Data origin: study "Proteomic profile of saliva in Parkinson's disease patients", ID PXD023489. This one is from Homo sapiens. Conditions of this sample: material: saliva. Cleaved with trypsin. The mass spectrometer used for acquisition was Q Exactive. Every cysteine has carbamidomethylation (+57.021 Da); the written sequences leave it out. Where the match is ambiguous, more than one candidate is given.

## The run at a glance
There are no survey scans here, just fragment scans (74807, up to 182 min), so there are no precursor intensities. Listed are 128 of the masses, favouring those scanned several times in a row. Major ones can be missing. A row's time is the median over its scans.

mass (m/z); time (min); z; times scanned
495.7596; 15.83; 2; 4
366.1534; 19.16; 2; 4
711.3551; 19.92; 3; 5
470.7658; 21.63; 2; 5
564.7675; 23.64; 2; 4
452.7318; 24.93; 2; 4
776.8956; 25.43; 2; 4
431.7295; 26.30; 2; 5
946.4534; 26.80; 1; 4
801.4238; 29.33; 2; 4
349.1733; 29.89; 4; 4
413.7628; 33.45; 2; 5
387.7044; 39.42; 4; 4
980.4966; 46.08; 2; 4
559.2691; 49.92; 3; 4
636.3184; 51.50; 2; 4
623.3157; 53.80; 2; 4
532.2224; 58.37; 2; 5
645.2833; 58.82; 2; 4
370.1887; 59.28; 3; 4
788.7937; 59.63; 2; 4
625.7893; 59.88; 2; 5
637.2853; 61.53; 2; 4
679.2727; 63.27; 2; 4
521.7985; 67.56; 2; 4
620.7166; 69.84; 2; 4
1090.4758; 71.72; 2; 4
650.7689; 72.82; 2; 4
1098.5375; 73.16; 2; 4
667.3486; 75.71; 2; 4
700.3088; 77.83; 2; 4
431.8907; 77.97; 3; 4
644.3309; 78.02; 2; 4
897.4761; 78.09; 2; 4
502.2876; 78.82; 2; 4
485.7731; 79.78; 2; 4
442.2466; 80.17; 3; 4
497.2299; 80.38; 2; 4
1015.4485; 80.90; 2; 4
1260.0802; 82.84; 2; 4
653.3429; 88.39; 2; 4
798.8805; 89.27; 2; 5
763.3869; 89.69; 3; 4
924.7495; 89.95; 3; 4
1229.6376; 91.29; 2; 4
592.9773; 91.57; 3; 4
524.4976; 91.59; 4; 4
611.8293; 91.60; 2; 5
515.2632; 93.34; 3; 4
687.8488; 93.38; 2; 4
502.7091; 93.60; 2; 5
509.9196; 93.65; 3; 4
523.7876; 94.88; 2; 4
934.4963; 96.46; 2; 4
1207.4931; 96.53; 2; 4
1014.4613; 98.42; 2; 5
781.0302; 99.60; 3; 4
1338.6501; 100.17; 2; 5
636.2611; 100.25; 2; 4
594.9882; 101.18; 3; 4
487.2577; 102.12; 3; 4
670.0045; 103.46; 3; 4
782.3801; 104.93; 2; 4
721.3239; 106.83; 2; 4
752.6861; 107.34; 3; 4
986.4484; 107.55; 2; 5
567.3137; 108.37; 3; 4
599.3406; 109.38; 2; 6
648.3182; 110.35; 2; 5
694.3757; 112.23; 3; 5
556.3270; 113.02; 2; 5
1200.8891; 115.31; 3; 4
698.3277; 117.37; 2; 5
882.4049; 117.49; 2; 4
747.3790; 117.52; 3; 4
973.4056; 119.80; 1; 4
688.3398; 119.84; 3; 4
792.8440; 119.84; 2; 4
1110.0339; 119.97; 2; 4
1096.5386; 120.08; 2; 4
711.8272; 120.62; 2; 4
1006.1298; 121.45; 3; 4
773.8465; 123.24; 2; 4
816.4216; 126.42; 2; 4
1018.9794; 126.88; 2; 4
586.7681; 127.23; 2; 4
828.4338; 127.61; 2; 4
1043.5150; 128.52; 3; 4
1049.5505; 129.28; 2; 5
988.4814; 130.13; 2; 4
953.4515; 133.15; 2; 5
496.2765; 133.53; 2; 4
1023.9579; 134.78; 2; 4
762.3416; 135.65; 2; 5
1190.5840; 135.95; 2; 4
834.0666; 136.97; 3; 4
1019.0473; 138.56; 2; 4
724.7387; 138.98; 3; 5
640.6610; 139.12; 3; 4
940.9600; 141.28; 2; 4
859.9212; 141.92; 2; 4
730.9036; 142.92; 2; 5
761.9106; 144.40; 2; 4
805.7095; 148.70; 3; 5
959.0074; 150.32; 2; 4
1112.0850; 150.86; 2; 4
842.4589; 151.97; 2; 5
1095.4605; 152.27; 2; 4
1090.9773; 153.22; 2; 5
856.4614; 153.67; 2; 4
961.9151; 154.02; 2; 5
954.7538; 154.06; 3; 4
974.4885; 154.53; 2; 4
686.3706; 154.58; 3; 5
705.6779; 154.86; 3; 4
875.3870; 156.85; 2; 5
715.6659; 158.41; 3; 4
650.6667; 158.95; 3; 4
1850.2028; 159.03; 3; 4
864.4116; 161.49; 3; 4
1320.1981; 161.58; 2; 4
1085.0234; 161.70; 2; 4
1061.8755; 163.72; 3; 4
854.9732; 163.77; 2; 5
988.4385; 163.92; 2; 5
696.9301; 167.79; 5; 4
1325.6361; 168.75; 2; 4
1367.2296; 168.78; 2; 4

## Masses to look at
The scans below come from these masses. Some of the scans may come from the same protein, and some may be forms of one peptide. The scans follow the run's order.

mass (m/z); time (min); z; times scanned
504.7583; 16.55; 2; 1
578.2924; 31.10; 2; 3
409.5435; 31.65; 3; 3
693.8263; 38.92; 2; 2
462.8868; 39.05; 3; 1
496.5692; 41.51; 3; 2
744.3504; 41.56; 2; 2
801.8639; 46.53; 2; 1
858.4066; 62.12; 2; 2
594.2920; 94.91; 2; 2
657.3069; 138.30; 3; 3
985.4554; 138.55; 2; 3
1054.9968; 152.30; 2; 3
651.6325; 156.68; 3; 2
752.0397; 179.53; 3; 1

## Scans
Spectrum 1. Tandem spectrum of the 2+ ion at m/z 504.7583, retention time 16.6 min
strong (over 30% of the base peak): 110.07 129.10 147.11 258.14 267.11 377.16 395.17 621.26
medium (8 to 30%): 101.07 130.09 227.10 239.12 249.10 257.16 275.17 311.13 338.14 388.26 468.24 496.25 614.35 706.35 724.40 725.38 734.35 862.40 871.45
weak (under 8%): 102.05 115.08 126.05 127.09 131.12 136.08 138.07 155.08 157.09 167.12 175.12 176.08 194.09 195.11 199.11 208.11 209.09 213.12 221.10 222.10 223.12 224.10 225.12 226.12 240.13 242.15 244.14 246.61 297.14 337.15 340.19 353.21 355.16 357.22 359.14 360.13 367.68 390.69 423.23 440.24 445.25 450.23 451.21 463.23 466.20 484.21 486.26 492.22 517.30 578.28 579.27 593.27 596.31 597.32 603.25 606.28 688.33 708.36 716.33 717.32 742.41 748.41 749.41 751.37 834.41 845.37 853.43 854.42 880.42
Call: HEQPELQK
Reliability: 99%
Labelled peaks:
147.11,y1
275.17,y2
388.26,y3
517.30,y4
614.35,y5
742.41,y6
871.45,y7
267.11,b2
395.17,b3
492.22,b4
246.61,b4²⁺
621.26,b5
311.13,b5²⁺
734.35,b6
367.68,b6²⁺
862.40,b7
130.09,y1-NH3
257.16,y2-H2O
597.32,y5-NH3
724.40,y6-H2O
725.38,y6-NH3
853.43,y7-H2O
854.42,y7-NH3
249.10,b2-H2O
377.16,b3-H2O
603.25,b5-H2O
716.33,b6-H2O
717.32,b6-NH3
845.37,b7-NH3
593.27,a5
706.35,a6
834.41,a7
496.25,prec-NH3²⁺
199.11,internal PE-CO
209.09,internal PE-H2O
227.10,internal PE
242.15,internal LQ
337.15,internal EQP-H2O
340.19,internal PEL
355.16,internal EQP
468.24,internal QPEL
110.07,Imm-H

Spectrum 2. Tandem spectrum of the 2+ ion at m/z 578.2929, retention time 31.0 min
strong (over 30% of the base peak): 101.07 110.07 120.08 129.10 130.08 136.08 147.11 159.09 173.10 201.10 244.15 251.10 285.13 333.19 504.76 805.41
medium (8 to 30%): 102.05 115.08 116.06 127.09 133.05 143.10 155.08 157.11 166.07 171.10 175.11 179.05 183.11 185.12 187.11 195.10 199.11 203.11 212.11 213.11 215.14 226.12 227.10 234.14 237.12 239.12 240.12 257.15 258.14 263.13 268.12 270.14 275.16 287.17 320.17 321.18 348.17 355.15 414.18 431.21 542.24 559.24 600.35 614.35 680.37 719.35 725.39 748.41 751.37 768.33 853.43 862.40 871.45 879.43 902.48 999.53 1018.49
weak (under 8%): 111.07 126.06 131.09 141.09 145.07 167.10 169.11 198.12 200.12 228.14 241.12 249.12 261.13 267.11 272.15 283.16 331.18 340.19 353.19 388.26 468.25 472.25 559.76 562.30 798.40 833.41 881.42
Compared with scan 1, this peptide measures about 147.07 Da heavier. The peaks in common include that scan's y3, y5 and y7. Shifted by that mass: scan 1's b2 to 414.18 (b3 here), b3 to 542.24 (b4 here), b5 to 768.33 (b6 here), b6 to 881.42 (b7 here).
Call: FHEQPELQK
Reliability: 98%
Labelled peaks:
388.26,y3
614.35,y5
871.45,y7
504.76,y8²⁺
285.13,b2
414.18,b3
542.24,b4
768.33,b6
881.42,b7
725.39,y6-NH3
853.43,y7-H2O
340.19,internal PEL
468.25,internal QPEL
110.07,Imm-H
120.08,Imm-F

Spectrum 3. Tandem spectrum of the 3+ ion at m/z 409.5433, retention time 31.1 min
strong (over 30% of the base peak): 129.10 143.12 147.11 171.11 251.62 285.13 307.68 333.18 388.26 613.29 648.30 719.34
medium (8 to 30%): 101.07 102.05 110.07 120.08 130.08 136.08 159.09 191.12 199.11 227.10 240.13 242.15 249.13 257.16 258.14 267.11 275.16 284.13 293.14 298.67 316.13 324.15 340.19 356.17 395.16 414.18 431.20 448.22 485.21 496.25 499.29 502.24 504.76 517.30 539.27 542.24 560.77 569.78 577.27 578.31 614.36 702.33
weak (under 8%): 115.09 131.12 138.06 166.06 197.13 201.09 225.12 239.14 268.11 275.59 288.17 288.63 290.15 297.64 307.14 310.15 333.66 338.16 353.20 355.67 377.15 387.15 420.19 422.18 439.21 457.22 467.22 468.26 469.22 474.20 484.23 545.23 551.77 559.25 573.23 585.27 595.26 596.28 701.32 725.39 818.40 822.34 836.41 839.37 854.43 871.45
Relative to scan 2, the neutral mass is about 71.04 Da heavier. Recurring here: scan 2's y3, y5, y7 and y8²⁺. Shifted by that mass: that scan's b2 to 356.17 (b3 here), b3 to 485.21 (b4 here), b6 to 839.37 (b7 here).
Call: AFHEQPELQK
Reliability: 99%
Labelled peaks:
147.11,y1
388.26,y3
517.30,y4
614.36,y5
307.68,y5²⁺
871.45,y7
504.76,y8²⁺
356.17,b3
485.21,b4
307.14,b5²⁺
355.67,b6²⁺
839.37,b7
420.19,b7²⁺
130.08,y1-NH3
258.14,y2-NH3
499.29,y4-H2O
725.39,y6-NH3
854.43,y7-NH3
496.25,y8-NH3²⁺
569.78,y9-NH3²⁺
338.16,b3-H2O
595.26,b5-H2O
822.34,b7-NH3
191.12,a2
457.22,a4
340.19,internal PEL
395.16,internal HEQ
414.18,internal FHE
542.24,internal FHEQ
102.05,Imm-E
110.07,Imm-H
120.08,Imm-F

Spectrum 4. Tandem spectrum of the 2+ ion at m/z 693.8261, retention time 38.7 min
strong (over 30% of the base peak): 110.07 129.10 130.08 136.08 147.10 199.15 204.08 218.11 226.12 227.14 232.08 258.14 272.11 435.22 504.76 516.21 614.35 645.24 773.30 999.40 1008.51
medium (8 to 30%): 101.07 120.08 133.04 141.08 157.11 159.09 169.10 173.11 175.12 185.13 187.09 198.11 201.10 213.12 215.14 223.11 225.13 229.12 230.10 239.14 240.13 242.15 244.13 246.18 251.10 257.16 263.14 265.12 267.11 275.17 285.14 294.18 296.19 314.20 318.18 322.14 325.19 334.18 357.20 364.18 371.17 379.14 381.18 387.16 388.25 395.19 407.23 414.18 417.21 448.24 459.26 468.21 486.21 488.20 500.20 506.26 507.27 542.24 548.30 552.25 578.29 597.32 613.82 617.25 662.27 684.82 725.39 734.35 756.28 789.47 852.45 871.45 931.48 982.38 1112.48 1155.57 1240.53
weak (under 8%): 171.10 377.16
Relative to scan 3, the neutral mass is about 160.03 Da heavier. Shared peaks include that scan's y3, y5, y7 and y8²⁺. Moved by the same mass, divided by the ion's charge: scan 3's b4 to 645.24 (b5 here), b5²⁺ to 387.16 (b6²⁺ here), b7 to 999.40 (b8 here), b7²⁺ to 500.20 (b8²⁺ here).
Call: CAFHEQPELQK
Reliability: 99%
Labelled peaks:
388.25,y3
614.35,y5
871.45,y7
1008.51,y8
504.76,y8²⁺
1155.57,y9
578.29,y9²⁺
613.82,y10²⁺
232.08,b2
379.14,b3
645.24,b5
773.30,b6
387.16,b6²⁺
999.40,b8
500.20,b8²⁺
1112.48,b9
1240.53,b10
257.16,y2-H2O
597.32,y5-NH3
725.39,y6-NH3
756.28,b6-NH3
982.38,b8-NH3
133.04,a1
204.08,a2
617.25,a5
684.82,prec-H2O²⁺
414.18,internal FHE
542.24,internal FHEQ
101.07,Imm-Q
110.07,Imm-H
120.08,Imm-F

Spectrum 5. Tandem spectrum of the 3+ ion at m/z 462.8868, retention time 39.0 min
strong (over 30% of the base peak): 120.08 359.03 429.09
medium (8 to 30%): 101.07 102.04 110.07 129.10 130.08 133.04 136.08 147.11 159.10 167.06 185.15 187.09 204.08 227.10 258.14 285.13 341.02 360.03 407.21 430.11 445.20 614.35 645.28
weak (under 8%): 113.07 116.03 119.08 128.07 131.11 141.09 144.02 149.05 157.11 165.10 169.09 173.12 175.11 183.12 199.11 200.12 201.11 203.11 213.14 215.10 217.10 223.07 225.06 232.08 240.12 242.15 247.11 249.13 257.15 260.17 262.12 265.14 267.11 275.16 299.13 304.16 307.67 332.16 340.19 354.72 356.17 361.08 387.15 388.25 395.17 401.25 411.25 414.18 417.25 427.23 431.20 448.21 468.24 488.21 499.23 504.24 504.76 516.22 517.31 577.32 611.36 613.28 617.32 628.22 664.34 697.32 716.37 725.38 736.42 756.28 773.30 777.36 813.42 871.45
Same neutral mass as scan 4, at another charge and at about the same time. The peaks in common include scan 4's b6, b6²⁺, y3, y5, y7 and y8²⁺.
Call: CAFHEQPELQK
Reliability: 50%
Other candidates: something else (prob. 50%)
Labelled peaks:
388.25,y3
517.31,y4
614.35,y5
871.45,y7
504.76,y8²⁺
773.30,b6
387.15,b6²⁺
725.38,y6-NH3
756.28,b6-NH3
133.04,a1
204.08,a2
110.07,Imm-H
120.08,Imm-F

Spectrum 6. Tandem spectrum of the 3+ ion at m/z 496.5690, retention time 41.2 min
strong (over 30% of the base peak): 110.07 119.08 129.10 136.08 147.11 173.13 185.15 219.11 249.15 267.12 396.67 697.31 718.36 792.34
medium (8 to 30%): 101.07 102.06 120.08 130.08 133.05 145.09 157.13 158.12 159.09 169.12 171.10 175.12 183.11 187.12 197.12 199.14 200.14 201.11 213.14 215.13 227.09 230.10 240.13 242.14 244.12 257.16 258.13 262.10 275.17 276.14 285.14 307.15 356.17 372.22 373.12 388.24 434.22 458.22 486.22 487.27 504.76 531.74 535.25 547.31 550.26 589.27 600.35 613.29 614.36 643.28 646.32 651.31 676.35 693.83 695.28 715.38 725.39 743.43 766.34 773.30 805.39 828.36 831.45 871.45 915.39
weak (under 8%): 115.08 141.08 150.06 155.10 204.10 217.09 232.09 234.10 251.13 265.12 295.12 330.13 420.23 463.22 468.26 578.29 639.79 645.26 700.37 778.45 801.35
Relative to scan 4, the neutral mass is about 101.05 Da heavier. Shared peaks include that scan's y5, y7, y8²⁺ and y9²⁺.
Call: TCAFHEQPELQK
Reliability: 55%
Other candidates: something else (prob. 45%)
Labelled peaks:
275.17,y2
614.36,y5
871.45,y7
504.76,y8²⁺
578.29,y9²⁺
693.83,y11²⁺
725.39,y6-NH3
102.06,Imm-E
110.07,Imm-H
120.08,Imm-F

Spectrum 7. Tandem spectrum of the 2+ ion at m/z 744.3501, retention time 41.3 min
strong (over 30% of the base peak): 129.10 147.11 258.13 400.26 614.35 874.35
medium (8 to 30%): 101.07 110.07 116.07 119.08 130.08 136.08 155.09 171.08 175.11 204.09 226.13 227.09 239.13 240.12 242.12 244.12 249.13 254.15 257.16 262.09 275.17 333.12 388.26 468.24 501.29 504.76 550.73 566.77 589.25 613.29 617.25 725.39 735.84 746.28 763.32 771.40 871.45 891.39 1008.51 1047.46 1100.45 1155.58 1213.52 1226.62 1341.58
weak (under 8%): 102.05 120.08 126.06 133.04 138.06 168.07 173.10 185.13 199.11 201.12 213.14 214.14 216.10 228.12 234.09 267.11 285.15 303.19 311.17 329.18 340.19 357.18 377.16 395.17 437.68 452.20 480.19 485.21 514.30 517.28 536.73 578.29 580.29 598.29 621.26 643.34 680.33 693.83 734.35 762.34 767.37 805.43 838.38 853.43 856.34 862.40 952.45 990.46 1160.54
Compared with scan 4, this peptide measures about 101.05 Da heavier. The peaks in common include scan 4's y3, y5, y7, y8, y8²⁺, y9 and y9²⁺. Shifted by that mass, divided by the ion's charge: that scan's b2 to 333.12 (b3 here), b3 to 480.19 (b4 here), b5 to 746.28 (b6 here), b6 to 874.35 (b7 here), b6²⁺ to 437.68 (b7²⁺ here).
Call: TCAFHEQPELQK
Reliability: 99%
Labelled peaks:
275.17,y2
388.26,y3
614.35,y5
871.45,y7
1008.51,y8
504.76,y8²⁺
1155.58,y9
578.29,y9²⁺
1226.62,y10
693.83,y11²⁺
262.09,b2
333.12,b3
480.19,b4
617.25,b5
746.28,b6
874.35,b7
437.68,b7²⁺
1100.45,b9
550.73,b9²⁺
1213.52,b10
1341.58,b11
257.16,y2-H2O
725.39,y6-NH3
853.43,y7-H2O
856.34,b7-H2O
234.09,a2
452.20,a4
589.25,a5
735.84,prec-NH3²⁺
340.19,internal PEL
377.16,internal HEQ-H2O
395.17,internal HEQ
468.24,internal QPEL
485.21,internal AFHE
101.07,Imm-Q
110.07,Imm-H
120.08,Imm-F
133.04,Imm-C(cam)

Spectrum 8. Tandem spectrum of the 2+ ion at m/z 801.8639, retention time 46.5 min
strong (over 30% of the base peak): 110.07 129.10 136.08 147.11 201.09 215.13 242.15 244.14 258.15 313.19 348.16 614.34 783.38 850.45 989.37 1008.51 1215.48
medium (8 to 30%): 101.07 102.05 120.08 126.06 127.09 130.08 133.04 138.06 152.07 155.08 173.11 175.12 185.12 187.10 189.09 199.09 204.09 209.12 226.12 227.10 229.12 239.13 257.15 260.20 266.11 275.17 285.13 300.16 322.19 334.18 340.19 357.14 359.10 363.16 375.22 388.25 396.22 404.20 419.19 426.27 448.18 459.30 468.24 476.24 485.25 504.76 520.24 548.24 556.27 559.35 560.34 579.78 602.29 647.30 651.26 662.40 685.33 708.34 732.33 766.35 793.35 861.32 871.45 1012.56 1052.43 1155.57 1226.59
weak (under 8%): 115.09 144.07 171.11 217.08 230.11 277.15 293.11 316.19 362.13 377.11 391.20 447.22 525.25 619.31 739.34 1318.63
Relative to scan 7, the neutral mass is about 115.03 Da heavier. Recurring here: scan 7's y2, y5, y7, y8, y8²⁺, y9 and y10. Shifted by that mass: scan 7's b2 to 377.11 (b3 here), b6 to 861.32 (b7 here), b7 to 989.37 (b8 here), b9 to 1215.48 (b10 here).
Call: DTCAFHEQPELQK
Reliability: 99%
Labelled peaks:
275.17,y2
388.25,y3
614.34,y5
871.45,y7
1008.51,y8
504.76,y8²⁺
1155.57,y9
1226.59,y10
217.08,b2
377.11,b3
861.32,b7
989.37,b8
1215.48,b10
258.15,y2-NH3
359.10,b3-H2O
189.09,a2
793.35,prec-NH3²⁺
468.24,internal QPEL
101.07,Imm-Q
102.05,Imm-E
110.07,Imm-H
120.08,Imm-F
133.04,Imm-C(cam)

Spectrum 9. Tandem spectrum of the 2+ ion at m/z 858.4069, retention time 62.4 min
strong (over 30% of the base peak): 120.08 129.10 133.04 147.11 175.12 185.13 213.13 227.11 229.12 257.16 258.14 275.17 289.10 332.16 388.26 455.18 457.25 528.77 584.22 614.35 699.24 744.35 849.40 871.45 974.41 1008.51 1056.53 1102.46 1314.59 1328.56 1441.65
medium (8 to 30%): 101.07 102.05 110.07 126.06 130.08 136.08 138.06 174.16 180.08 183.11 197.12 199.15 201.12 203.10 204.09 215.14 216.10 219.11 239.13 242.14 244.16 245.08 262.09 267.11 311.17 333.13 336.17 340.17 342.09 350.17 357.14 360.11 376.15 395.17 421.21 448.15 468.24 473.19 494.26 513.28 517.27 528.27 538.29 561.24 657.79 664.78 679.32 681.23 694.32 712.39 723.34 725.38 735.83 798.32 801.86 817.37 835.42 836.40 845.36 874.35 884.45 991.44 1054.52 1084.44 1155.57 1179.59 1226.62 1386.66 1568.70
Relative to scan 8, this peptide measures about 113.09 Da heavier. Recurring here: scan 8's y2, y3, y5, y7, y8, y9 and y10. Shifted by that mass: scan 8's b7 to 974.41 (b8 here), b8 to 1102.46 (b9 here), b10 to 1328.56 (b11 here).
Call: LDTCAFHEQPELQK
Reliability: 99%
Labelled peaks:
147.11,y1
275.17,y2
388.26,y3
614.35,y5
871.45,y7
1008.51,y8
1155.57,y9
1226.62,y10
1386.66,y11
744.35,y12²⁺
801.86,y13²⁺
229.12,b2
561.24,b5
845.36,b7
974.41,b8
1102.46,b9
1328.56,b11
664.78,b11²⁺
1441.65,b12
257.16,y2-H2O
725.38,y6-NH3
735.83,y12-NH3²⁺
1084.44,b9-H2O
201.12,a2
817.37,a7
849.40,prec-H2O²⁺
395.17,internal HEQ
448.15,internal DTCA
468.24,internal QPEL
101.07,Imm-Q
110.07,Imm-H
120.08,Imm-F
133.04,Imm-C(cam)

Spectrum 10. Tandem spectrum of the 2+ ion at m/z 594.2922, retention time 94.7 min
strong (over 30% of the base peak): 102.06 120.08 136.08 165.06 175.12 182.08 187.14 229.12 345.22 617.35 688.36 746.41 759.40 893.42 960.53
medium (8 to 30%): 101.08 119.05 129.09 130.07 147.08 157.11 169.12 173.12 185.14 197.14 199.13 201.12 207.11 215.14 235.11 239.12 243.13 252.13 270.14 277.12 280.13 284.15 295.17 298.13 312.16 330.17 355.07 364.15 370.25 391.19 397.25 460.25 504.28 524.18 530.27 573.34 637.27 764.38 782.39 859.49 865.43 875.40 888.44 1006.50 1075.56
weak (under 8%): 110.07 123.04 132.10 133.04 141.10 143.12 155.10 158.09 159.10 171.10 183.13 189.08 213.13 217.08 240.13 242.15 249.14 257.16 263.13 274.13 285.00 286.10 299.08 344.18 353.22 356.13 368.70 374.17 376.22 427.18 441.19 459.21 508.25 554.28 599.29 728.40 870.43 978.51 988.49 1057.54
Call: KQLCSFEIY
Reliability: 99%
Labelled peaks:
182.08,y1
295.17,y2
257.16,b2
370.25,b3
530.27,b4
764.38,b6
893.42,b7
1006.50,b8
353.22,b3-NH3
988.49,b8-H2O
865.43,a7
978.51,a8
364.15,internal SFE
524.18,internal CSFE
102.06,Imm-E
120.08,Imm-F
133.04,Imm-C(cam)
136.08,Imm-Y

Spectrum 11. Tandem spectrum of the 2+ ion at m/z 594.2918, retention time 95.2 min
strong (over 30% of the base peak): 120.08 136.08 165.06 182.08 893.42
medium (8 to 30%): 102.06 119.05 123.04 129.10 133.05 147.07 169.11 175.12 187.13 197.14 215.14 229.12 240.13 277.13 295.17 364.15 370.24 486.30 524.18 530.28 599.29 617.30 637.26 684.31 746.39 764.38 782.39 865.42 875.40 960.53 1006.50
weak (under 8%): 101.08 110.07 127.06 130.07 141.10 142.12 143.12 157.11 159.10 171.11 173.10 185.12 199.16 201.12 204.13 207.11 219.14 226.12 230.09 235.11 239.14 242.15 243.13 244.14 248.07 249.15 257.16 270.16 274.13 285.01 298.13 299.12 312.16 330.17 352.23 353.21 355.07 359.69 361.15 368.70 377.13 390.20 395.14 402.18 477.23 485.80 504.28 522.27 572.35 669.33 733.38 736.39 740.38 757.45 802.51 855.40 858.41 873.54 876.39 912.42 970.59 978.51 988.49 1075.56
The same precursor as scan 10. Recurring here: scan 10's b2, b3, b4, b6, b7, b8, y1 and y2.
Call: KQLCSFEIY
Reliability: 99%
Labelled peaks:
182.08,y1
295.17,y2
257.16,b2
370.24,b3
530.28,b4
617.30,b5
764.38,b6
893.42,b7
1006.50,b8
352.23,b3-H2O
353.21,b3-NH3
599.29,b5-H2O
875.40,b7-H2O
876.39,b7-NH3
988.49,b8-H2O
865.42,a7
978.51,a8
207.11,internal SF-CO
235.11,internal SF
242.15,internal QL
248.07,internal CS
361.15,internal LCS
364.15,internal SFE
377.13,internal CSF-H2O
390.20,internal FEI
395.14,internal CSF
402.18,internal QLC
477.23,internal SFEI
524.18,internal CSFE
102.06,Imm-E
120.08,Imm-F
136.08,Imm-Y

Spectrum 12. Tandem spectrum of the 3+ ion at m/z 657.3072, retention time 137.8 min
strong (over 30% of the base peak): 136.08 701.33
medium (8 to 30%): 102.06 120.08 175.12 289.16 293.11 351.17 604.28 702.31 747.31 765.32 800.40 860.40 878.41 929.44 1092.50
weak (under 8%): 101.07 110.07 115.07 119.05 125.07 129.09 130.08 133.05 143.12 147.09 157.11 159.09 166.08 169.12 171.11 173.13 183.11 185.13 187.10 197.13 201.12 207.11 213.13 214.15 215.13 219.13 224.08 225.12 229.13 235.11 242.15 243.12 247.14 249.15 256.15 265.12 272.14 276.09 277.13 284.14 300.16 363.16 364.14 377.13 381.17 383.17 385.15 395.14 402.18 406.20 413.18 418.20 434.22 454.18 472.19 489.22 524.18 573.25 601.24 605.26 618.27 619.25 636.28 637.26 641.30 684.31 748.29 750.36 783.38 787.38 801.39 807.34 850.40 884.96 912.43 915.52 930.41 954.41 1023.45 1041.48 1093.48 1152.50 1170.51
Call: QLCSFEIYEVPWENR
Reliability: 99%
Labelled peaks:
175.12,y1
289.16,y2
418.20,y3
604.28,y4
701.33,y5
351.17,y5²⁺
800.40,y6
929.44,y7
1092.50,y8
242.15,b2
402.18,b3
489.22,b4
636.28,b5
765.32,b6
878.41,b7
1041.48,b8
1170.51,b9
684.31,y5-NH3
783.38,y6-NH3
912.43,y7-NH3
225.12,b2-NH3
385.15,b3-NH3
472.19,b4-NH3
618.27,b5-H2O
619.25,b5-NH3
747.31,b6-H2O
748.29,b6-NH3
860.40,b7-H2O
1023.45,b8-H2O
1152.50,b9-H2O
101.07,a1
214.15,a2
197.13,internal VP
207.11,internal SF-CO
235.11,internal SF
256.15,internal PW-CO
265.12,internal YE-CO
284.14,internal PW
293.11,internal YE
377.13,internal CSF-H2O
395.14,internal CSF
406.20,internal EIY
413.18,internal PWE
524.18,internal CSFE
102.06,Imm-E
120.08,Imm-F
136.08,Imm-Y
159.09,Imm-W

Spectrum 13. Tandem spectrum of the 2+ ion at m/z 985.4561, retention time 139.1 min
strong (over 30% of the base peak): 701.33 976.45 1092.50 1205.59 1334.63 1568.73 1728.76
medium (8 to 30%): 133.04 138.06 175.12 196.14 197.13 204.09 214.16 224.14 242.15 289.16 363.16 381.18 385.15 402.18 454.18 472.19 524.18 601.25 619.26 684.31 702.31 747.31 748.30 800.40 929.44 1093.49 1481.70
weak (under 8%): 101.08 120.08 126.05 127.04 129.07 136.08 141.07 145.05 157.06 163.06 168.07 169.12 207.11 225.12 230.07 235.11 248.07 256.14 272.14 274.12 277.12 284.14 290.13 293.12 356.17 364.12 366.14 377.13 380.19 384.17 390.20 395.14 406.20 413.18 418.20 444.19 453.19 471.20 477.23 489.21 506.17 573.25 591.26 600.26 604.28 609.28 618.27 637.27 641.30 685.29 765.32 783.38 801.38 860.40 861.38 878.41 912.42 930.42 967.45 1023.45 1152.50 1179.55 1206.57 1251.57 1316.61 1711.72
The same neutral mass as scan 12, in a different charge state. Recurring here: scan 12's y1, y2, y3, y4, y5, y6, y7 and y8.
Call: QLCSFEIYEVPWENR
Reliability: 99%
Labelled peaks:
175.12,y1
289.16,y2
418.20,y3
604.28,y4
701.33,y5
800.40,y6
929.44,y7
1092.50,y8
1205.59,y9
1334.63,y10
1481.70,y11
1568.73,y12
1728.76,y13
242.15,b2
402.18,b3
489.21,b4
765.32,b6
878.41,b7
272.14,y2-NH3
684.31,y5-NH3
783.38,y6-NH3
912.42,y7-NH3
1711.72,y13-NH3
224.14,b2-H2O
225.12,b2-NH3
384.17,b3-H2O
385.15,b3-NH3
471.20,b4-H2O
472.19,b4-NH3
618.27,b5-H2O
619.26,b5-NH3
747.31,b6-H2O
748.30,b6-NH3
860.40,b7-H2O
861.38,b7-NH3
1023.45,b8-H2O
1152.50,b9-H2O
1251.57,b10-H2O
214.16,a2
976.45,prec-H2O²⁺
197.13,internal VP
207.11,internal SF-CO
235.11,internal SF
256.14,internal PW-CO
274.12,internal LC
284.14,internal PW
377.13,internal CSF-H2O
390.20,internal FEI
395.14,internal CSF
406.20,internal EIY
413.18,internal PWE
477.23,internal SFEI
524.18,internal CSFE
120.08,Imm-F
133.04,Imm-C(cam)
136.08,Imm-Y

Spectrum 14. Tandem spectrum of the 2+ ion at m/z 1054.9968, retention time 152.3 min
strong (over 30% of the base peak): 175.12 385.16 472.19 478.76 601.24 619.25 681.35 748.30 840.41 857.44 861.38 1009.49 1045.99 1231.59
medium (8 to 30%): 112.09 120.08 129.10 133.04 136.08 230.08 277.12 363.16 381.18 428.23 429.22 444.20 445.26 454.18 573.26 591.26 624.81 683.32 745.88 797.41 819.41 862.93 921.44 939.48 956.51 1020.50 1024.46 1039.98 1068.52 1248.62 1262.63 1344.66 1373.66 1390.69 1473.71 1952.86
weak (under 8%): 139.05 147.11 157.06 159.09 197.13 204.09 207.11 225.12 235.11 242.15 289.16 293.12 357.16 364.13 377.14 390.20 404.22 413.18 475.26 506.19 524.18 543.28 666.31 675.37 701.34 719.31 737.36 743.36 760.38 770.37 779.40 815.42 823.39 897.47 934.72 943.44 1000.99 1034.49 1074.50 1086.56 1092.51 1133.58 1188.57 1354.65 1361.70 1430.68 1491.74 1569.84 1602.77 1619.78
Call: [-17.0265]-QLCSFEIYEVPWENRR
Reliability: 99%
Labelled peaks:
175.12,y1
445.26,y3
760.38,y5
857.44,y6
956.51,y7
543.28,y8²⁺
1248.62,y9
624.81,y9²⁺
1361.70,y10
681.35,y10²⁺
745.88,y11²⁺
819.41,y12²⁺
862.93,y13²⁺
225.12,b2
385.16,b3
472.19,b4
619.25,b5
748.30,b6
861.38,b7
1024.46,b8
428.23,y3-NH3
743.36,y5-NH3
840.41,y6-NH3
939.48,y7-NH3
1068.52,y8-NH3
1231.59,y9-NH3
1344.66,y10-NH3
1473.71,y11-NH3
737.36,y11-NH3²⁺
207.11,b2-H2O
454.18,b4-H2O
601.24,b5-H2O
197.13,a2
357.16,a3
444.20,a4
591.26,a5
1045.99,prec-H2O²⁺
235.11,internal SF
293.12,internal YE
413.18,internal PWE
524.18,internal CSFE
112.09,Imm-R-NH3
120.08,Imm-F
133.04,Imm-C(cam)
136.08,Imm-Y
159.09,Imm-W

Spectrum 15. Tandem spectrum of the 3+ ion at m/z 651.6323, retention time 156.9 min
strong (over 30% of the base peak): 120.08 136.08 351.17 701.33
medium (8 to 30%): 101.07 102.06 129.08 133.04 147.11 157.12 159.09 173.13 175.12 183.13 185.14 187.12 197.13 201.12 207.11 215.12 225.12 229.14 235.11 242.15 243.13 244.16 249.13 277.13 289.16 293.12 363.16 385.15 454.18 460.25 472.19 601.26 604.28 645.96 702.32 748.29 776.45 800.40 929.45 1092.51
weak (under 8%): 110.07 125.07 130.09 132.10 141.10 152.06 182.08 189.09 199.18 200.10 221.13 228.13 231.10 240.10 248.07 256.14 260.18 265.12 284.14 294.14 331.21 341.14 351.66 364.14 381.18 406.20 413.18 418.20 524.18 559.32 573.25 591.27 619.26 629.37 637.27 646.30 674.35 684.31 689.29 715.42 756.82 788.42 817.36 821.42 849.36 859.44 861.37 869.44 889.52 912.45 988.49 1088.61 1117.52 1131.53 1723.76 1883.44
Against scan 13, this peptide measures about 17.02 Da lighter. The peaks in common include scan 13's y1, y2, y3, y4, y5, y6, y7 and y8. Moved by the same mass: scan 13's b2 to 225.12, b3 to 385.15, b4 to 472.19, b6 to 748.29, b7 to 861.37.
Call: [-17.0265]-QLCSFEIYEVPWENR
Reliability: 99%
Labelled peaks:
175.12,y1
289.16,y2
418.20,y3
604.28,y4
701.33,y5
351.17,y5²⁺
800.40,y6
929.45,y7
1092.51,y8
225.12,b2
385.15,b3
472.19,b4
619.26,b5
748.29,b6
861.37,b7
684.31,y5-NH3
207.11,b2-H2O
454.18,b4-H2O
197.13,a2
645.96,prec-NH3³⁺
235.11,internal SF
256.14,internal PW-CO
265.12,internal YE-CO
284.14,internal PW
293.12,internal YE
406.20,internal EIY
413.18,internal PWE
524.18,internal CSFE
101.07,Imm-Q
102.06,Imm-E
120.08,Imm-F
133.04,Imm-C(cam)
136.08,Imm-Y
159.09,Imm-W

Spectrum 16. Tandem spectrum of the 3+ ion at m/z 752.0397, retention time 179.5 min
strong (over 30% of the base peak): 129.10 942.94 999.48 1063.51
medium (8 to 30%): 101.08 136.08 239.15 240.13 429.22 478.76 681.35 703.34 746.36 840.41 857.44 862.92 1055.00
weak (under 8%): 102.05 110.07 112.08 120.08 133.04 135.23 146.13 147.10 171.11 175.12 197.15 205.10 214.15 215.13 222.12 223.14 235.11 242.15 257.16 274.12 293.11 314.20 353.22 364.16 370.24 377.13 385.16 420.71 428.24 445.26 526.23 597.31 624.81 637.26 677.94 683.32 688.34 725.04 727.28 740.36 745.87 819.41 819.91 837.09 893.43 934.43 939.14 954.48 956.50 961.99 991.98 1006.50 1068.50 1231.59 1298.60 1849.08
Compared with scan 10, this peptide measures about 1066.53 Da heavier. Shared peaks include that scan's b2, b3, b7 and b8.
Call: KQLCSFEIYEVPWENRR
Reliability: 99%
Labelled peaks:
175.12,y1
445.26,y3
223.14,y3²⁺
857.44,y6
429.22,y6²⁺
956.50,y7
478.76,y7²⁺
624.81,y9²⁺
681.35,y10²⁺
745.87,y11²⁺
819.41,y12²⁺
862.92,y13²⁺
942.94,y14²⁺
999.48,y15²⁺
1063.51,y16²⁺
257.16,b2
370.24,b3
893.43,b7
1006.50,b8
1298.60,b10
428.24,y3-NH3
840.41,y6-NH3
420.71,y6-NH3²⁺
1231.59,y9-NH3
934.43,y14-NH3²⁺
1055.00,y16-NH3²⁺
239.15,b2-H2O
240.13,b2-NH3
353.22,b3-NH3
746.36,prec-NH3³⁺
214.15,internal QL-CO
235.11,internal SF
242.15,internal QL
274.12,internal LC
293.11,internal YE
683.32,internal PWENR
120.08,Imm-F
133.04,Imm-C(cam)
136.08,Imm-Y
819.91,y12²⁺+i

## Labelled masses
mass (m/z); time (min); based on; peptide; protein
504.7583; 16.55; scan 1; HEQPELQK; CST1 (or a close relative)
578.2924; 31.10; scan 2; FHEQPELQK; CST1 (or a close relative)
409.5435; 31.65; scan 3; AFHEQPELQK; CST1 (or a close relative)
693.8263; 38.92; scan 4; CAFHEQPELQK; CST1 (or a close relative)
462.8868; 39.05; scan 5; CAFHEQPELQK (uncertain); CST1 (or a close relative), if the peptide is right
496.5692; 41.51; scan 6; TCAFHEQPELQK (uncertain); CST1 (or a close relative), if the peptide is right
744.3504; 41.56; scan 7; TCAFHEQPELQK; CST1 (or a close relative)
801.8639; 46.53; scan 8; DTCAFHEQPELQK; CST1 (or a close relative)
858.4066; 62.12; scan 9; LDTCAFHEQPELQK; CST1 (or a close relative)
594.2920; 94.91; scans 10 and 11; KQLCSFEIY; CST1 (or a close relative)
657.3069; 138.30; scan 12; QLCSFEIYEVPWENR; CST1
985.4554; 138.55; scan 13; QLCSFEIYEVPWENR; CST1
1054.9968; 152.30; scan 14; [-17.0265]-QLCSFEIYEVPWENRR; CST1
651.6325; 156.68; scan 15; [-17.0265]-QLCSFEIYEVPWENR; CST1
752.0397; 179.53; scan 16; KQLCSFEIYEVPWENRR; CST1

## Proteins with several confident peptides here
- Scans 1, 2, 3, 4, 7, 8, 9, 10, 11, 12, 13, 14, 15 and 16: 11 peptides of Cystatin-SN (CST1, P01037). These scans cover residues 101-131 of its 141 residues. 8 of the peptides could also come from a close relative. Scans 5 and 6 may belong here too.